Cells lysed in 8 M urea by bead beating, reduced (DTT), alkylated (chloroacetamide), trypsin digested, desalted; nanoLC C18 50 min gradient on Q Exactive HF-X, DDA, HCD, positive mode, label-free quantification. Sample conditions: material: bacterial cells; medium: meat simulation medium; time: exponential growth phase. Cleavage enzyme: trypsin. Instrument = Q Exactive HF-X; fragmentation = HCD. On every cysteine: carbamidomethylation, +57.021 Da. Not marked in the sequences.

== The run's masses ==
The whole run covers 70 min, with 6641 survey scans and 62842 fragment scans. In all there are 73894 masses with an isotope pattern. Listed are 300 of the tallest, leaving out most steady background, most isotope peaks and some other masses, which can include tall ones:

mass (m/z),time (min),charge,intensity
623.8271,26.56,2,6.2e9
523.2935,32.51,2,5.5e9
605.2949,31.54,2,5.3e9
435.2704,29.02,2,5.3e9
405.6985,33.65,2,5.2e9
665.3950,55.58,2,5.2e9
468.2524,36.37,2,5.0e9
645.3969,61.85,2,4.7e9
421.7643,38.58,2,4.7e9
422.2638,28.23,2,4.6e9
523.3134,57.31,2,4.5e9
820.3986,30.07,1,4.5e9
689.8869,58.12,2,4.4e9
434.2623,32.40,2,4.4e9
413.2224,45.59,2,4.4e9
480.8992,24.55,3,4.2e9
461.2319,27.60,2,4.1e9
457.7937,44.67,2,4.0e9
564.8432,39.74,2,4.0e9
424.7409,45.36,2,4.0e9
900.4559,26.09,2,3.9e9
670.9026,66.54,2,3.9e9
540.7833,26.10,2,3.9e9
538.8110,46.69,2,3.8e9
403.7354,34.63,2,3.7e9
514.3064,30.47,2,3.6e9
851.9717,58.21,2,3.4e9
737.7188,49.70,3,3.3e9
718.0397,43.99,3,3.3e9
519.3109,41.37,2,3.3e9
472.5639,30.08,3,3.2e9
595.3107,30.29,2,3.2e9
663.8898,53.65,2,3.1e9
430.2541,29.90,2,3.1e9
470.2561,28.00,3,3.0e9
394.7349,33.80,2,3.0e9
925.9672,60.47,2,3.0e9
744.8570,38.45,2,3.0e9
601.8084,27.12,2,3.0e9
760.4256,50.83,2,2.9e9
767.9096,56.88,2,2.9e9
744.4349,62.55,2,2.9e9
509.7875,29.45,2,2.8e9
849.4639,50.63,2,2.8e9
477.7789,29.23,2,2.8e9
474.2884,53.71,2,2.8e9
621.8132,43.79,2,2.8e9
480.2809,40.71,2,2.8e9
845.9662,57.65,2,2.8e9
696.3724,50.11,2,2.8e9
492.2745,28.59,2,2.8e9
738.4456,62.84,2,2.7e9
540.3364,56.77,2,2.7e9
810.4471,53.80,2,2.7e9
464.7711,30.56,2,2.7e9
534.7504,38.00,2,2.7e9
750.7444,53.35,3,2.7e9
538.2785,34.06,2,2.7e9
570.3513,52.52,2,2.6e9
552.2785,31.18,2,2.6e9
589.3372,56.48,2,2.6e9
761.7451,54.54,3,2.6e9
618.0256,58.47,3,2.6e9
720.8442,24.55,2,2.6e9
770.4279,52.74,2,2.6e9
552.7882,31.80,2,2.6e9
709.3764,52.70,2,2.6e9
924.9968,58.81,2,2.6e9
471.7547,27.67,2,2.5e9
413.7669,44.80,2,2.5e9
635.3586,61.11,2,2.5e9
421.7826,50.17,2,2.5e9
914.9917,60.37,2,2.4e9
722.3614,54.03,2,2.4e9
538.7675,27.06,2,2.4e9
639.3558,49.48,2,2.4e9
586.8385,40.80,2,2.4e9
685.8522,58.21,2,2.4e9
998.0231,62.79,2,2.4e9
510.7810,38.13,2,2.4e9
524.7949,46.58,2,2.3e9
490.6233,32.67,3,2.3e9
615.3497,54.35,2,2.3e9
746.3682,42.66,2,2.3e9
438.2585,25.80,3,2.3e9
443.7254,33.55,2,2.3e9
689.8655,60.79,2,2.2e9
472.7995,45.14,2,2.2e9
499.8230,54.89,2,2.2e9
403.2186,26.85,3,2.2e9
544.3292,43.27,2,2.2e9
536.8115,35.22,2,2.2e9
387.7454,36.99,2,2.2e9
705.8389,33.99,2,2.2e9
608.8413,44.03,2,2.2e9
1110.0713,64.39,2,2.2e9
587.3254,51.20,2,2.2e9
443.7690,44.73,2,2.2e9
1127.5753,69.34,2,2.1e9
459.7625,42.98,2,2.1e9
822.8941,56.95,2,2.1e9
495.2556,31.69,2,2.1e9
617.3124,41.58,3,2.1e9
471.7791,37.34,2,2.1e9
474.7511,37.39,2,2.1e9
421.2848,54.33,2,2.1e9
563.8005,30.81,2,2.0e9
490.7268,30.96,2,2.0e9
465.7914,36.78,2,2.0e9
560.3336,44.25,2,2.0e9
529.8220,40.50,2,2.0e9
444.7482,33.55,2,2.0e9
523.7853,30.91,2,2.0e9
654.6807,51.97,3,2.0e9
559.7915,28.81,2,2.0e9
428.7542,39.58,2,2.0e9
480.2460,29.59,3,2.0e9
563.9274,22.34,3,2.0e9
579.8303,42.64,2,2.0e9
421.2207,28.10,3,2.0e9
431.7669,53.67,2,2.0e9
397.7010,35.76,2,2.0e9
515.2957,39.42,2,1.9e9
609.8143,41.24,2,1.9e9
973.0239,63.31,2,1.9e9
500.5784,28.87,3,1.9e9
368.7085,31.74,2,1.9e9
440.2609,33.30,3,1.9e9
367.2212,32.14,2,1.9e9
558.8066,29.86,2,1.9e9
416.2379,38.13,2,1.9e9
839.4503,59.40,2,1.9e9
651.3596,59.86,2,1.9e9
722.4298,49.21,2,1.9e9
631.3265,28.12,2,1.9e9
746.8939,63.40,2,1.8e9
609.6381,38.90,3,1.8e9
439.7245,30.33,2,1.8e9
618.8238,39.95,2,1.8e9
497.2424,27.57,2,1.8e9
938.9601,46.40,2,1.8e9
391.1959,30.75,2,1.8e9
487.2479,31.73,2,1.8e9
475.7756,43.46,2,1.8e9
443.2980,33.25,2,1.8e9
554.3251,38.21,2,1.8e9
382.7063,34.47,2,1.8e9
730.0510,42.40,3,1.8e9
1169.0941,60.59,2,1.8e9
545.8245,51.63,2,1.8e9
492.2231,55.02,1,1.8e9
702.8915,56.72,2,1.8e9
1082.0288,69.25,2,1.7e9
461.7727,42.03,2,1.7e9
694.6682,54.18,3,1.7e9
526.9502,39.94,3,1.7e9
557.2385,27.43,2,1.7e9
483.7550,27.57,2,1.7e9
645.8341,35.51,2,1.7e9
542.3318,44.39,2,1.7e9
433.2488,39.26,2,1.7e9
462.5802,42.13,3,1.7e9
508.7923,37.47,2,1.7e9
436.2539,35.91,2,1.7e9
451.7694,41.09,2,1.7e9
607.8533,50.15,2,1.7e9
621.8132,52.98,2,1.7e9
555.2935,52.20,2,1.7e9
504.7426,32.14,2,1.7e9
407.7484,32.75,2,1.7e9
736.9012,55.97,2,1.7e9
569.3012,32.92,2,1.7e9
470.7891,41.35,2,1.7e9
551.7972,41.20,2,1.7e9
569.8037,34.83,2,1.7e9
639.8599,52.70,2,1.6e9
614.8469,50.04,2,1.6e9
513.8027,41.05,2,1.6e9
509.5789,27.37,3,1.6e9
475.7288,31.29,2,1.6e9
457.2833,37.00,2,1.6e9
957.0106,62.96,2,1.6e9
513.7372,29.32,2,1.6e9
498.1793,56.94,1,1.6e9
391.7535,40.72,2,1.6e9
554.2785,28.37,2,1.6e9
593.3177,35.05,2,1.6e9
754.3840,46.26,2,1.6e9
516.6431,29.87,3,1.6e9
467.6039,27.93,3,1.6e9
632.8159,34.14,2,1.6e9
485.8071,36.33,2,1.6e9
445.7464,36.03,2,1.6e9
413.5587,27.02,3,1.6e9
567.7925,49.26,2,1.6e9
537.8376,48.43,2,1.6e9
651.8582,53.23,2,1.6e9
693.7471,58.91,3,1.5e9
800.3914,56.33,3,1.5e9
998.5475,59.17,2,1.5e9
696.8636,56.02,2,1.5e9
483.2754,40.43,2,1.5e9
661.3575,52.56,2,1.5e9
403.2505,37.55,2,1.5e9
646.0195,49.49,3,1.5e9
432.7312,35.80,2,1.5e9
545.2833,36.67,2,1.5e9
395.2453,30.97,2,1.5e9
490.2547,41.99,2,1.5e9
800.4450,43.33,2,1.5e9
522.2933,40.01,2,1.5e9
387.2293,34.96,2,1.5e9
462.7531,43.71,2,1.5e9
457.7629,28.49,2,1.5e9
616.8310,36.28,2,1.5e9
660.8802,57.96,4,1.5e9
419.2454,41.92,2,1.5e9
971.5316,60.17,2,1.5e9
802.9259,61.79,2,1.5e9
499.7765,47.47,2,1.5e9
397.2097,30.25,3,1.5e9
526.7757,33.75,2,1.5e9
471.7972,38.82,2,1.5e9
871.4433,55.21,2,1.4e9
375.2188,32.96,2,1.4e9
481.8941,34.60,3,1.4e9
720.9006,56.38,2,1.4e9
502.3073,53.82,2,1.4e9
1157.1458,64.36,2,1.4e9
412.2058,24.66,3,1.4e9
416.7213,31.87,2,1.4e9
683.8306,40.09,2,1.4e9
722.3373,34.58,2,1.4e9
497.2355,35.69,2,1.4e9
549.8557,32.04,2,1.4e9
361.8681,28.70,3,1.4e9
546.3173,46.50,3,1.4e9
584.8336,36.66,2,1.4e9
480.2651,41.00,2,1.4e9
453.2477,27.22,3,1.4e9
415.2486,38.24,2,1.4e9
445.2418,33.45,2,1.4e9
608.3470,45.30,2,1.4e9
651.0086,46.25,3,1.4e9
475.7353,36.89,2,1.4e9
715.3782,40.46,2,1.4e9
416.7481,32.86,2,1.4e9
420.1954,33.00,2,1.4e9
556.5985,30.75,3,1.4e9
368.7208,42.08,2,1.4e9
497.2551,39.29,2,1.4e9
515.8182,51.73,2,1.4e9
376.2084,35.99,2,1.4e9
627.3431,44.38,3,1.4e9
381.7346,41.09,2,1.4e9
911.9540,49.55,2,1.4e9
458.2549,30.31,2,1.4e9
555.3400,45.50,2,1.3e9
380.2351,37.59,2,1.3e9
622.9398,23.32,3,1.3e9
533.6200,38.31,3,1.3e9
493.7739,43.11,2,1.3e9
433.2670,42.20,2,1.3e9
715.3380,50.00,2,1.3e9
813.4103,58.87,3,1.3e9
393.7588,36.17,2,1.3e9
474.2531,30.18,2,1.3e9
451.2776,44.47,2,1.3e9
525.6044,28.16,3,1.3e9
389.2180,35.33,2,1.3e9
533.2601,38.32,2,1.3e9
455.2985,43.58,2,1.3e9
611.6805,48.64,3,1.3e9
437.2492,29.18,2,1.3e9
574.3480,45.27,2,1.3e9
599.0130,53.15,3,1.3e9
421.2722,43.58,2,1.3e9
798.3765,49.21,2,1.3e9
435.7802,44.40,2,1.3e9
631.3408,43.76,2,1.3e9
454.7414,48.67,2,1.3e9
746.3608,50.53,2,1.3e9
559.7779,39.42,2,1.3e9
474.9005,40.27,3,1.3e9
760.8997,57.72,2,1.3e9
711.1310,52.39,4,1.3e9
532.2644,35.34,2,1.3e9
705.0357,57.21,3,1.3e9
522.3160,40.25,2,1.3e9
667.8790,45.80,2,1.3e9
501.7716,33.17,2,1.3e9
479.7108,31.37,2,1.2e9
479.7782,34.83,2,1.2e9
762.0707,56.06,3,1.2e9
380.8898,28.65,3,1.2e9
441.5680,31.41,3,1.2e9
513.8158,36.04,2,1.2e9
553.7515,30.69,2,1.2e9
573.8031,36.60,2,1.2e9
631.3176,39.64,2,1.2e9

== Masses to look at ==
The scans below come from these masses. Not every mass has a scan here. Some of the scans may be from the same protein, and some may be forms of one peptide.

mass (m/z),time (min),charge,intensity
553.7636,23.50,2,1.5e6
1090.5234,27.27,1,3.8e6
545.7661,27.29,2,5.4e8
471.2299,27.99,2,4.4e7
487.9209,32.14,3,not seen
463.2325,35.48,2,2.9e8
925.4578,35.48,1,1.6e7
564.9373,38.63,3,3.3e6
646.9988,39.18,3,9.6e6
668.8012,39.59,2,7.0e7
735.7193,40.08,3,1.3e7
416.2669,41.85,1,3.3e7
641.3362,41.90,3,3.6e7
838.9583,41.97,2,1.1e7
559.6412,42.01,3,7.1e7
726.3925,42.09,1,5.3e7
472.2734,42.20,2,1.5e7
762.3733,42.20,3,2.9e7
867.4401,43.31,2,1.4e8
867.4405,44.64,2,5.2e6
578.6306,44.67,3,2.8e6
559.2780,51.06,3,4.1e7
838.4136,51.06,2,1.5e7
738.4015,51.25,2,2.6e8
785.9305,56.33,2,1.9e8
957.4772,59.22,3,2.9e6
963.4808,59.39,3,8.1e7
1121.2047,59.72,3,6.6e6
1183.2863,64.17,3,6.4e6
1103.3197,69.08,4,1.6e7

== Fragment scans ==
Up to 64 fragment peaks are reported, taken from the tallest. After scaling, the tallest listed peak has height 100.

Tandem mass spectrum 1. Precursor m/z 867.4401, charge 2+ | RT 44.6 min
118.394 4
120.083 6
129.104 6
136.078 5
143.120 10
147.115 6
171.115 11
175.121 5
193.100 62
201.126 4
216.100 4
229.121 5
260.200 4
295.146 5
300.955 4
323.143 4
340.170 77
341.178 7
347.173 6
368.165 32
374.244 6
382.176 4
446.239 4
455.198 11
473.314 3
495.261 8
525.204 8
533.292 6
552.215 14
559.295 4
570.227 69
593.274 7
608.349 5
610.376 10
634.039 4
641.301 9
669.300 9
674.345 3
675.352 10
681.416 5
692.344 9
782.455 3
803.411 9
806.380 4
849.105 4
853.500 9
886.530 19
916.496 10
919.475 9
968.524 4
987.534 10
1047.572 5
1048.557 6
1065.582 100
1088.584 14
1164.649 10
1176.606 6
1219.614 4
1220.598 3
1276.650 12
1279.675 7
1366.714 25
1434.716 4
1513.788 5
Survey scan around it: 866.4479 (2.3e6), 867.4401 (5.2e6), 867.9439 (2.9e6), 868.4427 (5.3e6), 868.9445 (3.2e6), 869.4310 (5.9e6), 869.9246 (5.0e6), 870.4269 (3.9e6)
What each peak is:
  175.12 y1
  347.17 y3
  446.24 y4
  675.35 y6
  803.41 y7
  916.50 y8
  987.53 y9
  1088.58 y10
  1219.61 y11
  1276.65 y12
  674.35 y13^2
  1434.72 y14
  171.12 b2
  143.12 a2
Interpretation: AVESAGMTALQTQVGDR
Confidence in the match: 90%
Runners-up: none close

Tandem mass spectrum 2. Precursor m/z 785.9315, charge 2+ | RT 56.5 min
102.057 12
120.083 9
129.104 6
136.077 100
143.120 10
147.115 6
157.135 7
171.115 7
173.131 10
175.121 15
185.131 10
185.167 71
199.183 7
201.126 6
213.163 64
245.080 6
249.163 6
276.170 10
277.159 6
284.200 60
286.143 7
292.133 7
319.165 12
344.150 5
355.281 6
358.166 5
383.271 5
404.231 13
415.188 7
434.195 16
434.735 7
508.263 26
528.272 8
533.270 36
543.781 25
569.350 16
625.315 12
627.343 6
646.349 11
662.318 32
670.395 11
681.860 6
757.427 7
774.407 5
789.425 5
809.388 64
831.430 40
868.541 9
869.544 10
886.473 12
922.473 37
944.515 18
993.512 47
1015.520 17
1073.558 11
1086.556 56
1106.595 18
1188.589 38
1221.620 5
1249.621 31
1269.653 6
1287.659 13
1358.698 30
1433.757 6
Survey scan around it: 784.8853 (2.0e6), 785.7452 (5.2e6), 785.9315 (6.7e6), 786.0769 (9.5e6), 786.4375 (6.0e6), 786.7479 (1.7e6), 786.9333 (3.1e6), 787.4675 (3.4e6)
What each peak is:
  147.12 y1
  319.17 y3
  434.20 y4
  646.35 y6
  774.41 y7
  831.43 y8
  944.52 y9
  1073.56 y10
  1188.59 y11
  1287.66 y12
  1358.70 y13
  213.16 b2
  284.20 b3
  383.27 b4
  627.34 b6
  129.10 y1-18
  1269.65 y12-18
  185.17 a2
  286.14 int(AVD)
  344.15 int(VDE)
  358.17 int(DEL)
  415.19 int(AVDE)
  102.06 E immonium
Interpretation: VIAVDELGQIVDGDK
Confidence in the match: 99%
Runners-up: none close

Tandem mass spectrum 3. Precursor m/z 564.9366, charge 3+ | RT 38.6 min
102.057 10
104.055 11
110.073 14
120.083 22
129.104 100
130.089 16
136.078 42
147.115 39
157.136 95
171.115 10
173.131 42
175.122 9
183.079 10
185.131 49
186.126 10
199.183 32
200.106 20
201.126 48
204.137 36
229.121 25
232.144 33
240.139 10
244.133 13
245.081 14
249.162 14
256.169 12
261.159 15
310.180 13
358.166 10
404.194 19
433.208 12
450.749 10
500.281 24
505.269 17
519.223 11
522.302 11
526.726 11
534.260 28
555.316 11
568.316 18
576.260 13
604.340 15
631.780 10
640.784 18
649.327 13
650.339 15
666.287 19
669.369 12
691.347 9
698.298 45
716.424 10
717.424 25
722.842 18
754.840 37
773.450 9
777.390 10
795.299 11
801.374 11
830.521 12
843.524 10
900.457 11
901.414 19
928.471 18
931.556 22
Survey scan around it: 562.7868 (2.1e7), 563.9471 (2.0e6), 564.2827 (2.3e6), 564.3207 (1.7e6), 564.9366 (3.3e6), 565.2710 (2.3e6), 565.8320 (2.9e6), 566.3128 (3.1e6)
What each peak is:
  175.12 y1
  232.14 y2
  404.19 y4
  519.22 y5
  795.30 y7
  526.73 y9^2
  576.26 y10^2
  640.78 y11^2
  698.30 y12^2
  754.84 y13^2
  185.13 b2
  631.78 y11-18^2
  722.84 y13-64^2
  505.27 b9-18^2
  157.14 a2
  358.17 int(IDE)
  102.06 E immonium
  104.06 M immonium
Interpretation: AIIDEVEKEM(ox)N(deam)GDGR
Confidence in the match: 99%
Runners-up: none close

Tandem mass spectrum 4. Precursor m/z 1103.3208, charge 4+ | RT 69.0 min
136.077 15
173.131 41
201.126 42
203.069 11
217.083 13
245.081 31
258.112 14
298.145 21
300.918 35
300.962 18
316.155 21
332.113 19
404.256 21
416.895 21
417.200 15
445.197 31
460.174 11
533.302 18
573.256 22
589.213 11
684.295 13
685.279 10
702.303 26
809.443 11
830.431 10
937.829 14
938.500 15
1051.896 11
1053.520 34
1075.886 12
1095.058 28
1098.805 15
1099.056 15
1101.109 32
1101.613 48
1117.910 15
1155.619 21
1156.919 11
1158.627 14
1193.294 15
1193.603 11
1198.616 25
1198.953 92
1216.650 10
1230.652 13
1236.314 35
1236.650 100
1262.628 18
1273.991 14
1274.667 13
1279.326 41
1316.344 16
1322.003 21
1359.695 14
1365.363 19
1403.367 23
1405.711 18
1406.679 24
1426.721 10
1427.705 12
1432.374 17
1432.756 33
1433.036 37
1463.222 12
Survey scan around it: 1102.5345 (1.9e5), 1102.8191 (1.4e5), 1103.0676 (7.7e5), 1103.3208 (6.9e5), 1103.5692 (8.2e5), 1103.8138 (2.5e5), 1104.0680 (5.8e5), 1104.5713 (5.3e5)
What each peak is:
  404.26 y4
  533.30 y5
  809.44 y7
  938.50 y8
  1053.52 y9
  1101.11 y21^2
  1158.63 y22^2
  1405.71 y26^2
  1463.22 y27^2
  1117.91 y31^3
  1155.62 y32^3
  1198.62 y33^3
  1236.31 y34^3
  1279.33 y35^3
  1322.00 y36^3
  1403.37 y38^3
  1432.37 y39^3
  201.13 b2
  316.16 b3
  445.20 b4
  573.26 b5
  702.30 b6
  1406.68 y13-17
  298.15 b3-18
  684.30 b6-18
  685.28 b6-17
  173.13 a2
  417.20 a4
  203.07 int(SD)
  217.08 int(DE-28)
  245.08 int(DE)
  258.11 int(EQ)
  332.11 int(SDE)
  460.17 int(SDEQ)
  136.08 Y immonium
  1101.61 y21^2 iso1
  1198.95 y33^3 iso1
  1236.65 y34^3 iso1
Interpretation: LSDEQELEIEALLDHEIDDLPRPSAVGLGTVDEYLEGSLK selected as M+2
Confidence in the match: 90%
Runners-up: none close

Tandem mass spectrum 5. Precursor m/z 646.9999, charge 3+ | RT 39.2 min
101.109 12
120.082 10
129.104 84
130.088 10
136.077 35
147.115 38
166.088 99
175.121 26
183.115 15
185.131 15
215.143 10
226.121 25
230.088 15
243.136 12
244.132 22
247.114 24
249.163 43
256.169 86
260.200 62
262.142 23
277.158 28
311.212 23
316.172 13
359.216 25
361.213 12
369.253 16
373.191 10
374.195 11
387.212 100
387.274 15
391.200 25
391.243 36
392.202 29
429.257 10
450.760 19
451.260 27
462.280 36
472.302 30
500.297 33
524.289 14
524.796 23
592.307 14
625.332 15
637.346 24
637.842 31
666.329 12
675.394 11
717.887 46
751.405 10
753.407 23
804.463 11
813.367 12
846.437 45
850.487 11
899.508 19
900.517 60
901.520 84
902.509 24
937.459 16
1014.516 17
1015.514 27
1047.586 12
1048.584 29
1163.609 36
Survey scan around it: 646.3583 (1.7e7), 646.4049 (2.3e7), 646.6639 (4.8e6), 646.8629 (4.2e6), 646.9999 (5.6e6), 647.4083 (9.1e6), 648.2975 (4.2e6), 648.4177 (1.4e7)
What each peak is:
  147.12 y1
  262.14 y2
  361.21 y3
  751.41 y6
  850.49 y7
  717.89 y12^2
  753.41 y13^2
  846.44 y15^2
  247.11 b2
  129.10 y1-18
  130.09 y1-17
  244.13 y2-18
  183.12 b2-64
  813.37 b8-18
  625.33 parent-64^3
  101.11 K immonium
  136.08 Y immonium
Interpretation: VM(ox)GEAPTEEKVNLYVDK selected as M+1
Confidence in the match: 99%
Runners-up: none close

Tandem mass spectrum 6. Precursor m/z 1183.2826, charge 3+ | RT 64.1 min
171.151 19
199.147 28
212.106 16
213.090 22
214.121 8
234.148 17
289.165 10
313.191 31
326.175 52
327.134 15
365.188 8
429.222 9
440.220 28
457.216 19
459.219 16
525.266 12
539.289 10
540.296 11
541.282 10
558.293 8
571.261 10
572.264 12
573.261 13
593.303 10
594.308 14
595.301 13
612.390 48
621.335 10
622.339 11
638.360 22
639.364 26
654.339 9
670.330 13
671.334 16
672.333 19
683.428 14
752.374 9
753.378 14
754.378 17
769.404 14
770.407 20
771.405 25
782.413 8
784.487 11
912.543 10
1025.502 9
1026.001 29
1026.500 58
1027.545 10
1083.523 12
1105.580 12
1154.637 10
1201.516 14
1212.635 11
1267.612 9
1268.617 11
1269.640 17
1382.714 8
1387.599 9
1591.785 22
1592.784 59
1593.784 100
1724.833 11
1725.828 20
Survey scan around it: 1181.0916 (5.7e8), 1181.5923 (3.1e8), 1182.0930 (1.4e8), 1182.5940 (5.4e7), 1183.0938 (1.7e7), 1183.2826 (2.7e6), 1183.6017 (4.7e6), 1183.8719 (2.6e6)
What each peak is:
  289.17 y2
  612.39 y5
  683.43 y6
  784.49 y7
  912.54 y9
  1154.64 y12
  1269.64 y13
  1382.71 y14
  1212.64 y24^2
  540.30 y11-18^2
  1105.58 b9-18
  365.19 a3
Interpretation: YTQFLQQTIPSDLAGIQ(deam)VCLDGANGATAPLLNR selected as M+1
Confidence in the match: 50%
Runners-up: YTQFLQQTIPSDLAGIQVCLDGAN(deam)GATAPLLNR selected as M+1, probability 25%

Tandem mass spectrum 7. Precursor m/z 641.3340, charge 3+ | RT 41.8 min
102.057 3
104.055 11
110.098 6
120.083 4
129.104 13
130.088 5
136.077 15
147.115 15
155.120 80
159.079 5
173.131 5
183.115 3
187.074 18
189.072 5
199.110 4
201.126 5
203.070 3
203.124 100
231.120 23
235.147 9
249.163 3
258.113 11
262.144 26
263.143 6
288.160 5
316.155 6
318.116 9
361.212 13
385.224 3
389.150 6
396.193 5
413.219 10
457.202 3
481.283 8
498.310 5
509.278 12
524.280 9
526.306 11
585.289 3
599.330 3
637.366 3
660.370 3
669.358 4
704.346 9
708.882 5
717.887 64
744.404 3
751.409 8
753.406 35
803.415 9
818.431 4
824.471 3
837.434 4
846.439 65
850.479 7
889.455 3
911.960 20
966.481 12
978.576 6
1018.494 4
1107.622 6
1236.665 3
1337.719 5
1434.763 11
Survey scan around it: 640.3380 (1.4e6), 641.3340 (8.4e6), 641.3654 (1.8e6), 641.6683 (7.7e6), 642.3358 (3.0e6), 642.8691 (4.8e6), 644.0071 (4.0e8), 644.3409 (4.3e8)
What each peak is:
  147.12 y1
  262.14 y2
  361.21 y3
  524.28 y4
  637.37 y5
  751.41 y6
  850.48 y7
  978.58 y8
  1107.62 y9
  1236.67 y10
  1337.72 y11
  669.36 y11^2
  1434.76 y12
  717.89 y12^2
  753.41 y13^2
  846.44 y15^2
  911.96 y16^2
  231.12 b2
  129.10 y1-18
  130.09 y1-17
  708.88 y12-18^2
  744.40 y13-18^2
  837.43 y15-18^2
  203.12 a2
  159.08 int(GE-28)
  187.07 int(GE)
  189.07 int(MG)
  199.11 int(PT)
  235.15 int(YV-28)
  258.11 int(GEA)
  263.14 int(YV)
  318.12 int(MGE)
  457.20 int(PTEE)
  102.06 E immonium
  104.06 M immonium
  136.08 Y immonium
Interpretation: VMGEAPTEEKVNLYVDK
Confidence in the match: 99%
Runners-up: none close

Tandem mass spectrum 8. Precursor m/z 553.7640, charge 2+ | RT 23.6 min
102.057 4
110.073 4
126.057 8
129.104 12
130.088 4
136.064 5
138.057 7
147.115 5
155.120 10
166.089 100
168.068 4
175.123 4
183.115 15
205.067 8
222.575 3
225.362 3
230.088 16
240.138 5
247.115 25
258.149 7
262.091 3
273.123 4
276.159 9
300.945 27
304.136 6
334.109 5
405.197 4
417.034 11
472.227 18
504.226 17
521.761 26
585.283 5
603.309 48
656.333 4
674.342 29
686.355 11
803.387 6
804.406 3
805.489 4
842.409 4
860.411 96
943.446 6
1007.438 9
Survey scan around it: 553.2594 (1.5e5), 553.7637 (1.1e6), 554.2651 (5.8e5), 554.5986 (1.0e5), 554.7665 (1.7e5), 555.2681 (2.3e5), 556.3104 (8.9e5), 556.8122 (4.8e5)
What each peak is:
  147.12 y1
  276.16 y2
  405.20 y3
  603.31 y5
  674.34 y6
  803.39 y7
  860.41 y8
  1007.44 y9
  504.23 y9^2
  247.12 b2
  304.14 b3
  129.10 y1-18
  130.09 y1-17
  258.15 y2-18
  656.33 y6-18
  842.41 y8-18
  943.45 y9-64
  472.23 y9-64^2
  183.12 b2-64
  240.14 b3-64
  521.76 parent-64^2
  205.07 int(M(ox)G)
  334.11 int(M(ox)GE)
  102.06 E immonium
Interpretation: VM(ox)GEAPTEEK
Confidence in the match: 99%
Runners-up: none close

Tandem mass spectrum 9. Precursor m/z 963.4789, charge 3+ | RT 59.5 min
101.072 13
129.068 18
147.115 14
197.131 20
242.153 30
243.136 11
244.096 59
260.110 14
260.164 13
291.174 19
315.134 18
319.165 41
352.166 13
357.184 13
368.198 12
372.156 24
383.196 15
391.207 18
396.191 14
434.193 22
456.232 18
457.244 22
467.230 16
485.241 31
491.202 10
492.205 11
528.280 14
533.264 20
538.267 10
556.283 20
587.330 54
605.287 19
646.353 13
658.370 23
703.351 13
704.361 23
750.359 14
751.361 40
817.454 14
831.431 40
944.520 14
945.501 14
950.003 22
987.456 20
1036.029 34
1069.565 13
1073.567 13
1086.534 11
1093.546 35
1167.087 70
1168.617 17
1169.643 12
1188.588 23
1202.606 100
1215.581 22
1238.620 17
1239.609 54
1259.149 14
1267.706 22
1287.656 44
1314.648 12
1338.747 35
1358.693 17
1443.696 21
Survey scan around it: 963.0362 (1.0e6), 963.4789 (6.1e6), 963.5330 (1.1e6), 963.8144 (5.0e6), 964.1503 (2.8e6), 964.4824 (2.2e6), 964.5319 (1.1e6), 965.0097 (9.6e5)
Relative to scan 2, the neutral mass is about 1317.57 Da heavier. Shared peaks include scan 2's y4, y6, y8, y9, y10, y11, y12 and y13.
What each peak is:
  147.12 y1
  319.17 y3
  434.19 y4
  533.26 y5
  646.35 y6
  831.43 y8
  944.52 y9
  1073.57 y10
  1188.59 y11
  1287.66 y12
  1358.69 y13
  950.00 y18^2
  1036.03 y20^2
  1093.55 y21^2
  1167.09 y22^2
  1202.61 y23^2
  1259.15 y24^2
  129.07 b2
  244.10 b3
  315.13 b4
  372.16 b5
  485.24 b6
  556.28 b7
  703.35 b8
  528.28 y10-18^2
  1314.65 y26-17^2
  467.23 b6-18
  538.27 b7-18
  101.07 a2
  457.24 a6
  242.15 int(QI)
  243.14 int(EL)
  357.18 int(DAGL)
Interpretation: GADAGLAFDGDGDRVIAVDELGQIVDGDK
Confidence in the match: 99%
Runners-up: none close

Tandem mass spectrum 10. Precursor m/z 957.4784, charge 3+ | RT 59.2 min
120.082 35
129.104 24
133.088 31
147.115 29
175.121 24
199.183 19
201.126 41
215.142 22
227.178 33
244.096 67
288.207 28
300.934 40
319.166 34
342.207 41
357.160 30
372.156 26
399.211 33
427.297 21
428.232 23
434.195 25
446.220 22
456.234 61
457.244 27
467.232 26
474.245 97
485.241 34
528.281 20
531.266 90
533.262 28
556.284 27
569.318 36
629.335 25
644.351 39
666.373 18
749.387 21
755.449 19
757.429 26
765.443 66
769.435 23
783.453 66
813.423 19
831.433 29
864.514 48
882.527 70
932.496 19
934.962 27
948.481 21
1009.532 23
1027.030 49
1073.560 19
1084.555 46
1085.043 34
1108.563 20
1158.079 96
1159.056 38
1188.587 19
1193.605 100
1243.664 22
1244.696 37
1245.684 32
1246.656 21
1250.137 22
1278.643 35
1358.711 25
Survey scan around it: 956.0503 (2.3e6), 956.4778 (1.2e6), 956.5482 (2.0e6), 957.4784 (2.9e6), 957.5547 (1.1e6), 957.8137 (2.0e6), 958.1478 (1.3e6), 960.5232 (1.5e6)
What each peak is:
  147.12 y1
  319.17 y3
  434.20 y4
  533.26 y5
  831.43 y8
  1073.56 y10
  1188.59 y11
  1358.71 y13
  1027.03 y20^2
  1084.56 y21^2
  1158.08 y22^2
  1193.61 y23^2
  1250.14 y24^2
  1278.64 y25^2
  244.10 b3
  372.16 b5
  485.24 b6
  556.28 b7
  129.10 y1-18
  813.42 y8-18
  528.28 y10-18^2
  467.23 b6-18
  457.24 a6
  428.23 int(GDRV)
  120.08 F immonium
Interpretation: GADAGLAFDGD(-h2o)GDRVIAVDELGQIVDGDK
Confidence in the match: 20%
Runners-up: GADAGLAFDGDGD(-h2o)RVIAVDELGQIVDGDK, probability 20%

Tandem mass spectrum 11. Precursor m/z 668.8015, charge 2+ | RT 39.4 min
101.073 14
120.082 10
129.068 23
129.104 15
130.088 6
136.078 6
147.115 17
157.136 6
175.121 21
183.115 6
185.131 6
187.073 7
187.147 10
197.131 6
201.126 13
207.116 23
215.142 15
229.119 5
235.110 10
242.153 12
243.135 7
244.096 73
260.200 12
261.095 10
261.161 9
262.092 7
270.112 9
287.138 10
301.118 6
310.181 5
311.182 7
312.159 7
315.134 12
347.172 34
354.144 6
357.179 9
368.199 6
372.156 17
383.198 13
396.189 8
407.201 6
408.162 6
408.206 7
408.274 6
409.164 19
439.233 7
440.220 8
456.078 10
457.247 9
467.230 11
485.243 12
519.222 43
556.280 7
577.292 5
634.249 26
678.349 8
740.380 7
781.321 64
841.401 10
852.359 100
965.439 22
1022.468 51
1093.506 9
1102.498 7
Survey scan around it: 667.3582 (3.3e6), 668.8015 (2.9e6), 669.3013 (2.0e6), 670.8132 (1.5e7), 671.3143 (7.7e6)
Compared with scan 9, this peptide measures about 1551.83 Da lighter. Shared peaks include that scan's b2, b3, b4, b5, b6 and b7.
What each peak is:
  175.12 y1
  347.17 y3
  519.22 y5
  634.25 y6
  781.32 y7
  852.36 y8
  965.44 y9
  1022.47 y10
  1093.51 y11
  129.07 b2
  244.10 b3
  315.13 b4
  372.16 b5
  485.24 b6
  556.28 b7
  354.14 b5-18
  467.23 b6-18
  101.07 a2
  287.14 a4
  457.25 a6
  157.14 int(LA-28)
  185.13 int(LA)
  187.07 int(AD)
  242.15 int(AGL)
  357.18 int(DAGL)
  120.08 F immonium
Interpretation: GADAGLAFDGDGDR
Confidence in the match: 99%
Runners-up: none close

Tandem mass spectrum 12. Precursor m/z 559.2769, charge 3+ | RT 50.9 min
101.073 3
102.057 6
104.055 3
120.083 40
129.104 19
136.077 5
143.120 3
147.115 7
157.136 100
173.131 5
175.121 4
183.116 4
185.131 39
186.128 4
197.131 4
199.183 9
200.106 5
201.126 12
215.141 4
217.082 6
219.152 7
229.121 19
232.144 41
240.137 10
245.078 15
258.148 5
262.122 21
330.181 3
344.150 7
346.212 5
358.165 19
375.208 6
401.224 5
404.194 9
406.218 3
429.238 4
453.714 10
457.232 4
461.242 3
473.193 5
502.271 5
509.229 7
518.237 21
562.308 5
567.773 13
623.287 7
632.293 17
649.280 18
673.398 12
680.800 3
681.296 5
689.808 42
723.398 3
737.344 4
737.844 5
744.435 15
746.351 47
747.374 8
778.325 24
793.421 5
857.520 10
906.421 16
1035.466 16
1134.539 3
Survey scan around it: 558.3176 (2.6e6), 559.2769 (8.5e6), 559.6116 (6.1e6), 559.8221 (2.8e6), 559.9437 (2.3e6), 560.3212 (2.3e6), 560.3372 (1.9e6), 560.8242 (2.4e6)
Compared with scan 3, this peptide measures about 16.98 Da lighter. Recurring here: that scan's b2, y1, y2 and y4. Shifted by that mass, divided by the ion's charge: that scan's y7 to 778.33, y10^2 to 567.77, y11^2 to 632.29, y12^2 to 689.81, y13^2 to 746.35.
What each peak is:
  175.12 y1
  232.14 y2
  404.19 y4
  518.24 y5
  649.28 y6
  778.33 y7
  906.42 y8
  453.71 y8^2
  1035.47 y9
  1134.54 y10
  567.77 y10^2
  632.29 y11^2
  689.81 y12^2
  746.35 y13^2
  185.13 b2
  509.23 y9-18^2
  623.29 y11-18^2
  680.80 y12-18^2
  681.30 y12-17^2
  737.34 y13-18^2
  737.84 y13-17^2
  157.14 a2
  201.13 int(ID-28)
  229.12 int(ID)
  240.14 int(EK-18)
  245.08 int(DE)
  258.15 int(EK)
  344.15 int(DEV)
  358.17 int(IDE)
  457.23 int(IDEV)
  473.19 int(DEVE)
  102.06 E immonium
  104.06 M immonium
Interpretation: AIIDEVEKEMNGDGR
Confidence in the match: 99%
Runners-up: none close
Likely also present: FNLAIVDGAAK/2 at m/z 559.82, with y1 147.12, b2 262.12, y4 346.21, b3 375.21, y5 461.24, y7 673.40, y8 744.44, y9 857.52

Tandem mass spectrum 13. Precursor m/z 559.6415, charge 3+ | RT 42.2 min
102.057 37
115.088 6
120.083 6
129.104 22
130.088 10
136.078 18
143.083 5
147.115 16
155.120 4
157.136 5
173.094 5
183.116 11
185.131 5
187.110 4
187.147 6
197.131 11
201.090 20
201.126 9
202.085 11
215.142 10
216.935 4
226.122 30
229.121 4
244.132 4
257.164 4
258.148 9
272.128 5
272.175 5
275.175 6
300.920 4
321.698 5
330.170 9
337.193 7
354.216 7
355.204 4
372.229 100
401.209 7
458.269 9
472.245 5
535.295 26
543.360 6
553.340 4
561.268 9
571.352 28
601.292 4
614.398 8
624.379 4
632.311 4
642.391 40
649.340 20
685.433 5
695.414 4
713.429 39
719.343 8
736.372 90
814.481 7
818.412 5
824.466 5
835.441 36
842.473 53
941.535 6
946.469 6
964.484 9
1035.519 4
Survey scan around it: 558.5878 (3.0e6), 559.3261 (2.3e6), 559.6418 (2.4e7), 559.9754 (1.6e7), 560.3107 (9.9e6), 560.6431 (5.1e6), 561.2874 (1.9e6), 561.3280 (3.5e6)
What each peak is:
  147.12 y1
  275.18 y2
  372.23 y3
  535.30 y4
  649.34 y5
  736.37 y6
  835.44 y7
  964.48 y8
  1035.52 y9
  458.27 b4
  571.35 b5
  642.39 b6
  321.70 b6^2
  713.43 b7
  842.47 b8
  941.54 b9
  129.10 y1-18
  130.09 y1-17
  257.16 y2-18
  258.15 y2-17
  354.22 y3-18
  355.20 y3-17
  632.31 y5-17
  719.34 y6-17
  818.41 y7-17
  946.47 y8-18
  553.34 b5-18
  624.38 b6-18
  695.41 b7-18
  824.47 b8-18
  543.36 a5
  614.40 a6
  685.43 a7
  814.48 a8
  115.09 int(AA-28)
  143.08 int(AA)
  157.14 int(LA-28)
  173.09 int(AE-28)
  183.12 int(LS-18)
  185.13 int(LA)
  187.11 int(VS)
  201.09 int(AE)
  201.13 int(LS)
  202.09 int(SN)
  226.12 int(PQ)
  229.12 int(EV)
  272.13 int(AAE)
  330.17 int(LSE)
  401.21 int(SELA)
  102.06 E immonium
  136.08 Y immonium
Interpretation: KLSELAAEVSNYPQK
Confidence in the match: 99%
Runners-up: none close

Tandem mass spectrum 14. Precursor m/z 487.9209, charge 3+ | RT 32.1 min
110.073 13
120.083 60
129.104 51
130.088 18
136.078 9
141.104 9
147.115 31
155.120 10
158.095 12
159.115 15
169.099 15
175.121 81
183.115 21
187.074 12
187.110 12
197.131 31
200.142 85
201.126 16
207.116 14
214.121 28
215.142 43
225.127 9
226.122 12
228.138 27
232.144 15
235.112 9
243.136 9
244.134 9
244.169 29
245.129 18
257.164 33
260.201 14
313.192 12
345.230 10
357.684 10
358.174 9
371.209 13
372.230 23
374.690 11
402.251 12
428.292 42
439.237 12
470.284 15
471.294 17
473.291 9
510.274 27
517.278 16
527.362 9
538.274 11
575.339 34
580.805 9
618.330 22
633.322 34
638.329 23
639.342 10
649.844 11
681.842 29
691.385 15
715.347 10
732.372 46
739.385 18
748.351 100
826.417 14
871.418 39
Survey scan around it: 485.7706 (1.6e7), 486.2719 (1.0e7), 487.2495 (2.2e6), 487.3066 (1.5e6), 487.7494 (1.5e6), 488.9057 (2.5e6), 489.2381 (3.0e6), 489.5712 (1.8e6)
What each peak is:
  147.12 y1
  260.20 y2
  428.29 y4
  527.36 y5
  580.81 y11^2
  638.33 y12^2
  681.84 y13^2
  187.11 b2
  129.10 y1-18
  130.09 y1-17
  649.84 y13-64^2
  169.10 b2-18
  159.12 a2
Interpretation: VSDKDGAM(ox)DVPAIK
Confidence in the match: 90%
Runners-up: none close
Likely also present: NLDCQLGR/2 at m/z 488.24, with y1 175.12, b2 228.14, y2 232.14, y3 345.23, y4 473.29, y5 633.32, y6 748.35

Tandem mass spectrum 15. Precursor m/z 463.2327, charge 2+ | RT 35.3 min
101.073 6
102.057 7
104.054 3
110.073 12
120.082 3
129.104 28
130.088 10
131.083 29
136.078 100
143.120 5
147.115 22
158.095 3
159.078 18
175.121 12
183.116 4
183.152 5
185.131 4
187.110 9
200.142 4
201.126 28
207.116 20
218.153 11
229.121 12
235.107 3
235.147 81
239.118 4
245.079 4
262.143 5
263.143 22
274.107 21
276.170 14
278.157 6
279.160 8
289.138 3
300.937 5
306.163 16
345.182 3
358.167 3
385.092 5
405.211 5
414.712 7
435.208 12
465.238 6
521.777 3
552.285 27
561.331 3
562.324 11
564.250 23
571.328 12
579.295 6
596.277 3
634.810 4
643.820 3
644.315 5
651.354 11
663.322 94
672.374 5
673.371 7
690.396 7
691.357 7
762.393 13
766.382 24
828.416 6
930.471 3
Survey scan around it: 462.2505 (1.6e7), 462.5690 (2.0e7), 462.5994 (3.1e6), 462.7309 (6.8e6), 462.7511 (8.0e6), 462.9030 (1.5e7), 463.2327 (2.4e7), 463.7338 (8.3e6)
What each peak is:
  175.12 y1
  306.16 y2
  435.21 y3
  564.25 y4
  663.32 y5
  762.39 y6
  263.14 b2
  158.10 y1-17
  289.14 y2-17
  235.15 a2
  201.13 int(VE-28)
  229.12 int(VE)
  358.17 int(VEE)
  102.06 E immonium
  104.05 M immonium
  136.08 Y immonium
Interpretation: YVVEEMR
Confidence in the match: 99%
Runners-up: none close

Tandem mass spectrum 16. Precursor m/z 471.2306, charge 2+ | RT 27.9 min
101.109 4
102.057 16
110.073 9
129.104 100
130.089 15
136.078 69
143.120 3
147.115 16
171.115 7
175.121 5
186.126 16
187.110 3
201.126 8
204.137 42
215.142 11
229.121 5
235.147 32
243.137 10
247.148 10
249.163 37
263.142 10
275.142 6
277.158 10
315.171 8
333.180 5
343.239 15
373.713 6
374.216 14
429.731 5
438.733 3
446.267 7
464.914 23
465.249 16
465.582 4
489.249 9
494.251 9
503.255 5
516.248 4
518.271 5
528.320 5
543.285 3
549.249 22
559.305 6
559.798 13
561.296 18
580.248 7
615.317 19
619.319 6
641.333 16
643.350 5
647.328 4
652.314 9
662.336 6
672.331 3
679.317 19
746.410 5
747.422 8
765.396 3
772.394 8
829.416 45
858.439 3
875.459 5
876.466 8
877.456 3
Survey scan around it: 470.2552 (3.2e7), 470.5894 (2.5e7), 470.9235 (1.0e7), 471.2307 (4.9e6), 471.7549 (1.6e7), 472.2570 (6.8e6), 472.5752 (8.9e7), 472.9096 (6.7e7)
Against scan 15, this peptide measures about 16.00 Da heavier. Shared peaks include scan 15's b2 and y1. Shifted by that mass: scan 15's y4 to 580.25, y5 to 679.32.
What each peak is:
  175.12 y1
  580.25 y4
  679.32 y5
  263.14 b2
  235.15 a2
  136.08 Y immonium
Interpretation: YVVEEM(ox)R
Confidence in the match: 90%
Runners-up: none close

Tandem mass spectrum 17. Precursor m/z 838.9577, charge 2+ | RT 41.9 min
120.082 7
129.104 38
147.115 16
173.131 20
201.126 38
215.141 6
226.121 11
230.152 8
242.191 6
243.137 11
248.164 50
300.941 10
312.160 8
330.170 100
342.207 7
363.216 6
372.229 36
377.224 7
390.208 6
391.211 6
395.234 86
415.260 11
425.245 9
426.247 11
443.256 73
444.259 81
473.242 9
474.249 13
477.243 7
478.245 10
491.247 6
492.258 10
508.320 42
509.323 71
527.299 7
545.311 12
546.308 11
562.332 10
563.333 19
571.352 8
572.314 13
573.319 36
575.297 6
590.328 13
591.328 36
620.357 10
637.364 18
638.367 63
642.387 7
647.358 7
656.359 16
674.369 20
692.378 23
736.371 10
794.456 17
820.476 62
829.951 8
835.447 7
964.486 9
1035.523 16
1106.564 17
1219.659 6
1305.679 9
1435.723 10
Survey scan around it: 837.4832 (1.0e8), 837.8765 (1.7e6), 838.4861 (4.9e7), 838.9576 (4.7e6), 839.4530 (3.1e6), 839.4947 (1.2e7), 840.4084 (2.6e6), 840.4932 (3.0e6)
The same neutral mass and time as scan 13, whose b5, b6, y3, y6, y7, y8 and y9 recur. So this is probably the same peptide, though this scan can't settle it alone.
What each peak is: no assignments
Interpretation: unassigned

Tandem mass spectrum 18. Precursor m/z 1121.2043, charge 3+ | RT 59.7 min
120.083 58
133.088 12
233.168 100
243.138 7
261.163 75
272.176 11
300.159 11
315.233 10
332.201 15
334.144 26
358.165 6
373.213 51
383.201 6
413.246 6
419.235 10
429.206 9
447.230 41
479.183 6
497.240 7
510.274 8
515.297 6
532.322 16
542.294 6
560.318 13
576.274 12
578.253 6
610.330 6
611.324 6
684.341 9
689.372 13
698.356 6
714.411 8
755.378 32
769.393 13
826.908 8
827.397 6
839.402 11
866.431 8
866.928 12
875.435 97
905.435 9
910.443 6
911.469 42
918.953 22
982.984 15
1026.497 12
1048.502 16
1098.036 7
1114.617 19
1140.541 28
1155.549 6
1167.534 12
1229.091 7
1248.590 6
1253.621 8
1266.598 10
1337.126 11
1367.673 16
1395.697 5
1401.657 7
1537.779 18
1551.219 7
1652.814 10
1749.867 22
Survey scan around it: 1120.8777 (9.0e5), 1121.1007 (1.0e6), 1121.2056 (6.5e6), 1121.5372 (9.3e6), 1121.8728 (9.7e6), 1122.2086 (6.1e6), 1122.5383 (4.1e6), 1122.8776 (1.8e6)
What each peak is:
  373.21 y3
  510.27 y4
  611.32 y5
  698.36 y6
  755.38 y7
  911.47 y9
  1026.50 y10
  1140.54 y11
  1253.62 y12
  1367.67 y13
  684.34 y13^2
  1537.78 y15
  769.39 y15^2
  1652.81 y16
  826.91 y16^2
  1749.87 y17
  875.44 y17^2
  918.95 y18^2
  982.98 y20^2
  1048.50 y21^2
  1098.04 y22^2
  1155.55 y23^2
  1229.09 y24^2
  1337.13 y26^2
  1401.66 y27^2
  1551.22 y30^2
  261.16 b2
  332.20 b3
  447.23 b4
  560.32 b5
  905.44 b8
  1167.53 b10
  1266.60 b11
  866.43 y17-18^2
  866.93 y17-17^2
  910.44 y18-17^2
  1248.59 b11-18
  233.17 a2
  419.24 a4
  532.32 a5
  243.14 int(LE)
  300.16 int(ADL)
  334.14 int(FAD)
  358.17 int(DLE)
  429.21 int(ADLE)
  479.18 int(TDFD)
  497.24 int(PN(deam)GIN)
  610.33 int(PN(deam)GINI)
  120.08 F immonium
Interpretation: LFADLETDFDVMGASPN(deam)GININDGVGSTHPEK
Confidence in the match: 99%
Runners-up: none close

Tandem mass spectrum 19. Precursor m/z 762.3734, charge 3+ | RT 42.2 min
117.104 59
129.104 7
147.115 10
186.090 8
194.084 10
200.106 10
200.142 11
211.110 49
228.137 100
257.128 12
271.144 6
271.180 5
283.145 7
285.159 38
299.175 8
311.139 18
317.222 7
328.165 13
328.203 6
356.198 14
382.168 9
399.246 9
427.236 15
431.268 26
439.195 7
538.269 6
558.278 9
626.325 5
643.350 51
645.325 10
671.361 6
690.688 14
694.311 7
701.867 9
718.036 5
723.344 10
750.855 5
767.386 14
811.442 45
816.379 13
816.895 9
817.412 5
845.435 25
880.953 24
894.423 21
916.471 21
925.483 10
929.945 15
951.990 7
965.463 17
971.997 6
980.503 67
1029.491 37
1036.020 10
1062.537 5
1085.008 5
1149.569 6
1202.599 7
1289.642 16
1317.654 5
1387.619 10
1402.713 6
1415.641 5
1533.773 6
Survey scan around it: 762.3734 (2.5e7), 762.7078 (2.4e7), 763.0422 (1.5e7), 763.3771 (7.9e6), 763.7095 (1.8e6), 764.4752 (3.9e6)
What each peak is:
  147.12 y1
  317.22 y3
  431.27 y4
  643.35 y6
  811.44 y8
  925.48 y9
  1387.62 y13
  694.31 y13^2
  750.86 y14^2
  816.38 y15^2
  894.42 y17^2
  929.95 y18^2
  965.46 y19^2
  1029.49 y21^2
  228.14 b2
  285.16 b3
  356.20 b4
  427.24 b5
  129.10 y1-18
  626.33 y6-17
  1202.60 y12-18
  1289.64 y13-98
  645.33 y13-98^2
  701.87 y14-98^2
  1533.77 y15-98
  845.44 y17-98^2
  880.95 y18-98^2
  916.47 y19-98^2
  951.99 y20-98^2
  980.50 y21-98^2
  1085.01 y22-17^2
  211.11 b2-17
  538.27 b7-17
  200.14 a2
  328.20 a4
  186.09 int(QG)
  200.11 int(GAA)
  257.13 int(QGA)
  271.14 int(GAAA)
  283.15 int(NPA)
  299.18 int(AAGV)
  328.17 int(QGAA)
Interpretation: VQGAAAGVMIS(ph)ASHNPAPDNGIK
Confidence in the match: 60%
Runners-up: VQGAAAGVMISAS(ph)HNPAPDNGIK, probability 40%

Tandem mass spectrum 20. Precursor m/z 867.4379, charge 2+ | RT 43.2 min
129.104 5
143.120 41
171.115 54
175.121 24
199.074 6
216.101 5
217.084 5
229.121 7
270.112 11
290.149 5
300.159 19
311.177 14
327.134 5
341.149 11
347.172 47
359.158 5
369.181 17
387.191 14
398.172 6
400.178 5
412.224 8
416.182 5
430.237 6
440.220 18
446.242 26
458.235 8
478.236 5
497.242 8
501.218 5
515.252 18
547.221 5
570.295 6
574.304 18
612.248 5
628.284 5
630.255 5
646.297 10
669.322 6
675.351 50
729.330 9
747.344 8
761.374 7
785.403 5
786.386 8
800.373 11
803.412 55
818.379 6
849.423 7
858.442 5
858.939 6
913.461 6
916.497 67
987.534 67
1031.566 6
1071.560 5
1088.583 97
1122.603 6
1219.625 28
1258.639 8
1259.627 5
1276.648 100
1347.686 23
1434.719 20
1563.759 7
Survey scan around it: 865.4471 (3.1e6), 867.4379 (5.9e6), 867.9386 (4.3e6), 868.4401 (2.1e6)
The same precursor as scan 1. Recurring here: that scan's y6, y7, y8, y9, y10, y11, y12 and y14.
What each peak is:
  175.12 y1
  290.15 y2
  347.17 y3
  446.24 y4
  574.30 y5
  675.35 y6
  803.41 y7
  916.50 y8
  987.53 y9
  1088.58 y10
  1219.63 y11
  1276.65 y12
  1347.69 y13
  1434.72 y14
  1563.76 y15
  171.12 b2
  300.16 b3
  387.19 b4
  458.24 b5
  515.25 b6
  646.30 b7
  747.34 b8
  818.38 b9
  785.40 y7-18
  786.39 y7-17
  1071.56 y10-17
  1258.64 y12-18
  1259.63 y12-17
  369.18 b4-18
  440.22 b5-18
  497.24 b6-18
  628.28 b7-18
  729.33 b8-18
  800.37 b9-18
  913.46 b10-18
  143.12 a2
  430.24 a5
  858.44 parent-18^2
  199.07 int(ES-18)
  216.10 int(SAG)
  217.08 int(ES)
  229.12 int(VE)
  858.94 parent-18^2 iso1
Interpretation: AVESAGMTALQTQVGDR
Confidence in the match: 99%
Runners-up: none close

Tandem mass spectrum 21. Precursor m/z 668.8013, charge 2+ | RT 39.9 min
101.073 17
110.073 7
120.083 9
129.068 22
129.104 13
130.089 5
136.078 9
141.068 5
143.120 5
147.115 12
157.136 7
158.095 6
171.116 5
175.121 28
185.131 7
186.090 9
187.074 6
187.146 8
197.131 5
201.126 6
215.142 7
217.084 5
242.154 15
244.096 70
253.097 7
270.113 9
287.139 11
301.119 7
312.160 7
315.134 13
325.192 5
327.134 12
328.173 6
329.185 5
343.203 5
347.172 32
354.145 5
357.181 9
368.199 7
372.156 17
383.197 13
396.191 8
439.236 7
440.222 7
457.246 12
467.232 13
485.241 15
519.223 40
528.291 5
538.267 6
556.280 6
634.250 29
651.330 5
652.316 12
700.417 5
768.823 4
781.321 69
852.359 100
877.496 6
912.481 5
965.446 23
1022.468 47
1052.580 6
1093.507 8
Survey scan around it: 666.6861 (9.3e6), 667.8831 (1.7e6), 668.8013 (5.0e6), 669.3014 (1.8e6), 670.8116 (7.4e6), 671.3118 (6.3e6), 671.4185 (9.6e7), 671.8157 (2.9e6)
The same precursor as scan 11 and at about the same time. Shared peaks include that scan's y3, y5, y6, y7, y8, y9, y10 and y11.
What each peak is:
  175.12 y1
  347.17 y3
  519.22 y5
  634.25 y6
  781.32 y7
  852.36 y8
  965.45 y9
  1022.47 y10
  1093.51 y11
  129.07 b2
  244.10 b3
  315.13 b4
  372.16 b5
  485.24 b6
  556.28 b7
  158.10 y1-17
  354.15 b5-18
  467.23 b6-18
  538.27 b7-18
  101.07 a2
  287.14 a4
  457.25 a6
  143.12 int(GL-28)
  157.14 int(LA-28)
  171.12 int(GL)
  185.13 int(LA)
  187.07 int(AD)
  242.15 int(AGL)
  357.18 int(DAGL)
  120.08 F immonium
Interpretation: GADAGLAFDGDGDR
Confidence in the match: 99%
Runners-up: none close

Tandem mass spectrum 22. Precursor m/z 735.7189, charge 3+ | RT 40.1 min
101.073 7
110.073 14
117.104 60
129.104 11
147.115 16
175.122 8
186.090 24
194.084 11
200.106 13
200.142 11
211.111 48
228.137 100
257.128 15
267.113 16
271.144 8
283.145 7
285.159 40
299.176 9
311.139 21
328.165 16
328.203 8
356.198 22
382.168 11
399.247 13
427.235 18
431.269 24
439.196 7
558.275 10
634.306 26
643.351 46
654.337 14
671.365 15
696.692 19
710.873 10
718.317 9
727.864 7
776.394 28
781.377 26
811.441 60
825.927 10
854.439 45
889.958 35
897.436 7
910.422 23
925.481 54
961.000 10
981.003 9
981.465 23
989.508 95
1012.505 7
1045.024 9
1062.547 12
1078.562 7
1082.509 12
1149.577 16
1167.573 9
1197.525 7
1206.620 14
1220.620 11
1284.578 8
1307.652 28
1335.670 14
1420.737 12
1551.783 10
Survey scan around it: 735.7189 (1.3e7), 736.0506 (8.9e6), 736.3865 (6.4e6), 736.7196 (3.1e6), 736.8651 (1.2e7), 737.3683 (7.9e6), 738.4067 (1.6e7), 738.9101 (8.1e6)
What each peak is:
  147.12 y1
  431.27 y4
  643.35 y6
  811.44 y8
  925.48 y9
  1062.55 y10
  1149.58 y11
  1220.62 y12
  1307.65 y13
  1420.74 y14
  710.87 y14^2
  1551.78 y15
  776.39 y15^2
  825.93 y16^2
  854.44 y17^2
  889.96 y18^2
  961.00 y20^2
  989.51 y21^2
  228.14 b2
  285.16 b3
  356.20 b4
  427.24 b5
  129.10 y1-18
  981.00 y21-17^2
  1045.02 y22-17^2
  211.11 b2-17
  200.14 a2
  328.20 a4
  186.09 int(QG)
  200.11 int(GAA)
  257.13 int(QGA)
  271.14 int(GAAA)
  283.15 int(NPA)
  299.18 int(AAGV)
  328.17 int(QGAA)
  101.07 Q immonium
  110.07 H immonium
Interpretation: VQGAAAGVMISASHNPAPDNGIK
Confidence in the match: 99%
Runners-up: none close

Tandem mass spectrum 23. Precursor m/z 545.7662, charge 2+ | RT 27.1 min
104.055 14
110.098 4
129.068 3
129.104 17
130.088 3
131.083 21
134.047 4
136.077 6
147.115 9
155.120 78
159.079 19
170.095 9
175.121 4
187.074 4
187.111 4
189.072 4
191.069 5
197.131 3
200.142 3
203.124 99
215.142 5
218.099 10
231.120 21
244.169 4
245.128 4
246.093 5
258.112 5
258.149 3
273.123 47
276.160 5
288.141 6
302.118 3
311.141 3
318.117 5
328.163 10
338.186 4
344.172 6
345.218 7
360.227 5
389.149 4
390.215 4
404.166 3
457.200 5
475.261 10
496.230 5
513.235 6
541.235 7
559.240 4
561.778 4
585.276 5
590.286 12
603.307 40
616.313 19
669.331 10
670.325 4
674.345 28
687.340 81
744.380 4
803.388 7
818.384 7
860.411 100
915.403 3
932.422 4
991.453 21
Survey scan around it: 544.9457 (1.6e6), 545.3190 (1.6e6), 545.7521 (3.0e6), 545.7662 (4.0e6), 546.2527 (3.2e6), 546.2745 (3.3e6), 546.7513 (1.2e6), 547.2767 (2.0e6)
Against scan 8, this peptide measures about 16.00 Da lighter. Recurring here: that scan's y1, y2, y5, y6, y7 and y8. Moved by the same mass, divided by the ion's charge: scan 8's b2 to 231.12, b3 to 288.14, y9 to 991.45, y9^2 to 496.23.
What each peak is:
  147.12 y1
  276.16 y2
  603.31 y5
  674.35 y6
  803.39 y7
  860.41 y8
  991.45 y9
  496.23 y9^2
  231.12 b2
  288.14 b3
  585.28 b6
  129.10 y1-18
  130.09 y1-17
  258.15 y2-18
  203.12 a2
  159.08 int(GE-28)
  187.07 int(GE)
  189.07 int(MG)
  258.11 int(GEA)
  318.12 int(MGE)
  457.20 int(PTEE)
  104.06 M immonium
Interpretation: VMGEAPTEEK
Confidence in the match: 99%
Runners-up: none close

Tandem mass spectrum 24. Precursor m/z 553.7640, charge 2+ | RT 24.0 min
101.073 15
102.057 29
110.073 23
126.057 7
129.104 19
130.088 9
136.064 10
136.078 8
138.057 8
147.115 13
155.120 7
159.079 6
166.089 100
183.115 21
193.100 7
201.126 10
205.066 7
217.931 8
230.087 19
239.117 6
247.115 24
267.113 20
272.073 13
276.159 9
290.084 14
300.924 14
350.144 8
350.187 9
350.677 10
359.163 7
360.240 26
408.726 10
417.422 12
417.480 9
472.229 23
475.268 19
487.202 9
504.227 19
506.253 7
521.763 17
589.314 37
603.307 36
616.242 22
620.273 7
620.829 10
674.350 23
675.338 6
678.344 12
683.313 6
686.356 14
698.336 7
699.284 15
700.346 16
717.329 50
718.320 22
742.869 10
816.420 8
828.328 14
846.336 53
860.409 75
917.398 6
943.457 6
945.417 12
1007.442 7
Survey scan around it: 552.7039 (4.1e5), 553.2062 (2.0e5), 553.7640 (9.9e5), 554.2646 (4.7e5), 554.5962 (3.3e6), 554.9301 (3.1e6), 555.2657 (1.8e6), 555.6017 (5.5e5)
Same precursor as scan 8 and at about the same time. Recurring here: scan 8's b2, y1, y2, y5, y6, y8, y9 and y9^2.
What each peak is:
  147.12 y1
  276.16 y2
  506.25 y4
  603.31 y5
  674.35 y6
  860.41 y8
  1007.44 y9
  504.23 y9^2
  247.12 b2
  129.10 y1-18
  130.09 y1-17
  472.23 y9-64^2
  183.12 b2-64
  521.76 parent-64^2
  102.06 E immonium
Interpretation: VM(ox)GEAPTEEK
Confidence in the match: 99%
Runners-up: none close

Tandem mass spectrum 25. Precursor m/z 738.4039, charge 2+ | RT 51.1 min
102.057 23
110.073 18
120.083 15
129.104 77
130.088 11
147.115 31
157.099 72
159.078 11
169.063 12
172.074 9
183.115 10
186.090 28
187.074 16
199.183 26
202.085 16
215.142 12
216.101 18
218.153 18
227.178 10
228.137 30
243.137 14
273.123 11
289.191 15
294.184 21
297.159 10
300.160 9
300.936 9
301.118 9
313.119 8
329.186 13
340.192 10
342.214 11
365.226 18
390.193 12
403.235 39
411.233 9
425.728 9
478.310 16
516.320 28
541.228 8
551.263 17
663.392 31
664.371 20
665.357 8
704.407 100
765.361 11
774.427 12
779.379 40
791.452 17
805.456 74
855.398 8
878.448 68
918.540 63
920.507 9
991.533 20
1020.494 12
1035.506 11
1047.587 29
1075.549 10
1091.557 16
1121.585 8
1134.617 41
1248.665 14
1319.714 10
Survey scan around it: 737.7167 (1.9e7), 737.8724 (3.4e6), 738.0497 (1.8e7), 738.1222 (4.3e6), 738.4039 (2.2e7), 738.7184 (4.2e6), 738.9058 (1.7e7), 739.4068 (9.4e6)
What each peak is:
  147.12 y1
  294.18 y2
  365.23 y3
  478.31 y4
  704.41 y6
  805.46 y7
  403.24 y7^2
  918.54 y8
  1047.59 y9
  1134.62 y10
  1248.67 y11
  1319.71 y12
  157.10 b2
  228.14 b3
  130.09 y1-17
  541.23 b6-17
  129.10 a2
  186.09 int(AN)
  202.09 int(NS)
  215.14 int(LT)
  243.14 int(EL)
  273.12 int(ANS)
  340.19 int(PEL)
  102.06 E immonium
  120.08 F immonium
Interpretation: GVANSELTPELAFK
Confidence in the match: 99%
Runners-up: none close

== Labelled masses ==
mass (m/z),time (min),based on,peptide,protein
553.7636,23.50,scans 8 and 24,VM(ox)GEAPTEEK,glmM
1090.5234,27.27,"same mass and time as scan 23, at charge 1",VMGEAPTEEK,glmM
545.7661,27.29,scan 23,VMGEAPTEEK,glmM
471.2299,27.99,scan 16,YVVEEM(ox)R,glmM
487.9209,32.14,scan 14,VSDKDGAM(ox)DVPAIK,glmM
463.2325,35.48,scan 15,YVVEEMR,glmM
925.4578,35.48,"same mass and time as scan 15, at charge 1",YVVEEMR,glmM
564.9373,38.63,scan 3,AIIDEVEKEM(ox)N(deam)GDGR,glmM
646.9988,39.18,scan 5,VM(ox)GEAPTEEKVNLYVDK selected as M+1,glmM
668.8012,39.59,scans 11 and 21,GADAGLAFDGDGDR,glmM
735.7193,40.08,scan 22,VQGAAAGVMISASHNPAPDNGIK,glmM
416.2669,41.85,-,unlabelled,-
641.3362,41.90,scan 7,VMGEAPTEEKVNLYVDK,glmM
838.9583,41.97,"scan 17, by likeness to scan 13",KLSELAAEVSNYPQK,glmM
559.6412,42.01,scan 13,KLSELAAEVSNYPQK,glmM
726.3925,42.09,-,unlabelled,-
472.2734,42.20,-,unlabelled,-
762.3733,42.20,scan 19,VQGAAAGVMIS(ph)ASHNPAPDNGIK (site uncertain),glmM
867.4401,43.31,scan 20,AVESAGMTALQTQVGDR,glmM
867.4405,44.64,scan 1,AVESAGMTALQTQVGDR,glmM
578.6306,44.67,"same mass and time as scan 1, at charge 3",AVESAGMTALQTQVGDR,glmM
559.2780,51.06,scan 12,AIIDEVEKEMNGDGR,glmM
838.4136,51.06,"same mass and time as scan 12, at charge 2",AIIDEVEKEMNGDGR,glmM
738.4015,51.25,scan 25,GVANSELTPELAFK,glmM
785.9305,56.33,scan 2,VIAVDELGQIVDGDK,glmM
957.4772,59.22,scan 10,GADAGLAFDGD(-h2o)GDRVIAVDELGQIVDGDK (only a guess),"glmM, if the peptide is right"
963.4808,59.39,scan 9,GADAGLAFDGDGDRVIAVDELGQIVDGDK,glmM
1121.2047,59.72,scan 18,LFADLETDFDVMGASPN(deam)GININDGVGSTHPEK,glmM
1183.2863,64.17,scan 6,YTQFLQQTIPSDLAGIQ(deam)VCLDGANGATAPLLNR selected as M+1 (uncertain),"glmM, if the peptide is right"
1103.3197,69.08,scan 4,LSDEQELEIEALLDHEIDDLPRPSAVGLGTVDEYLEGSLK selected as M+2,glmM

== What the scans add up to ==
- Scans 1, 2, 3, 4, 5, 7, 8, 9, 11, 12, 13, 14, 15, 16, 18, 19, 20, 21, 22, 23, 24 and 25: 14 peptides of Phosphoglucosamine mutase (glmM, A0AAW9JVI3). These scans cover residues 12-25, 91-113, 122-161, 195-226, 235-263, 296-319, 361-375, 381-409 and 423-439 of its 452 residues. Scans 6 and 10 may belong here too.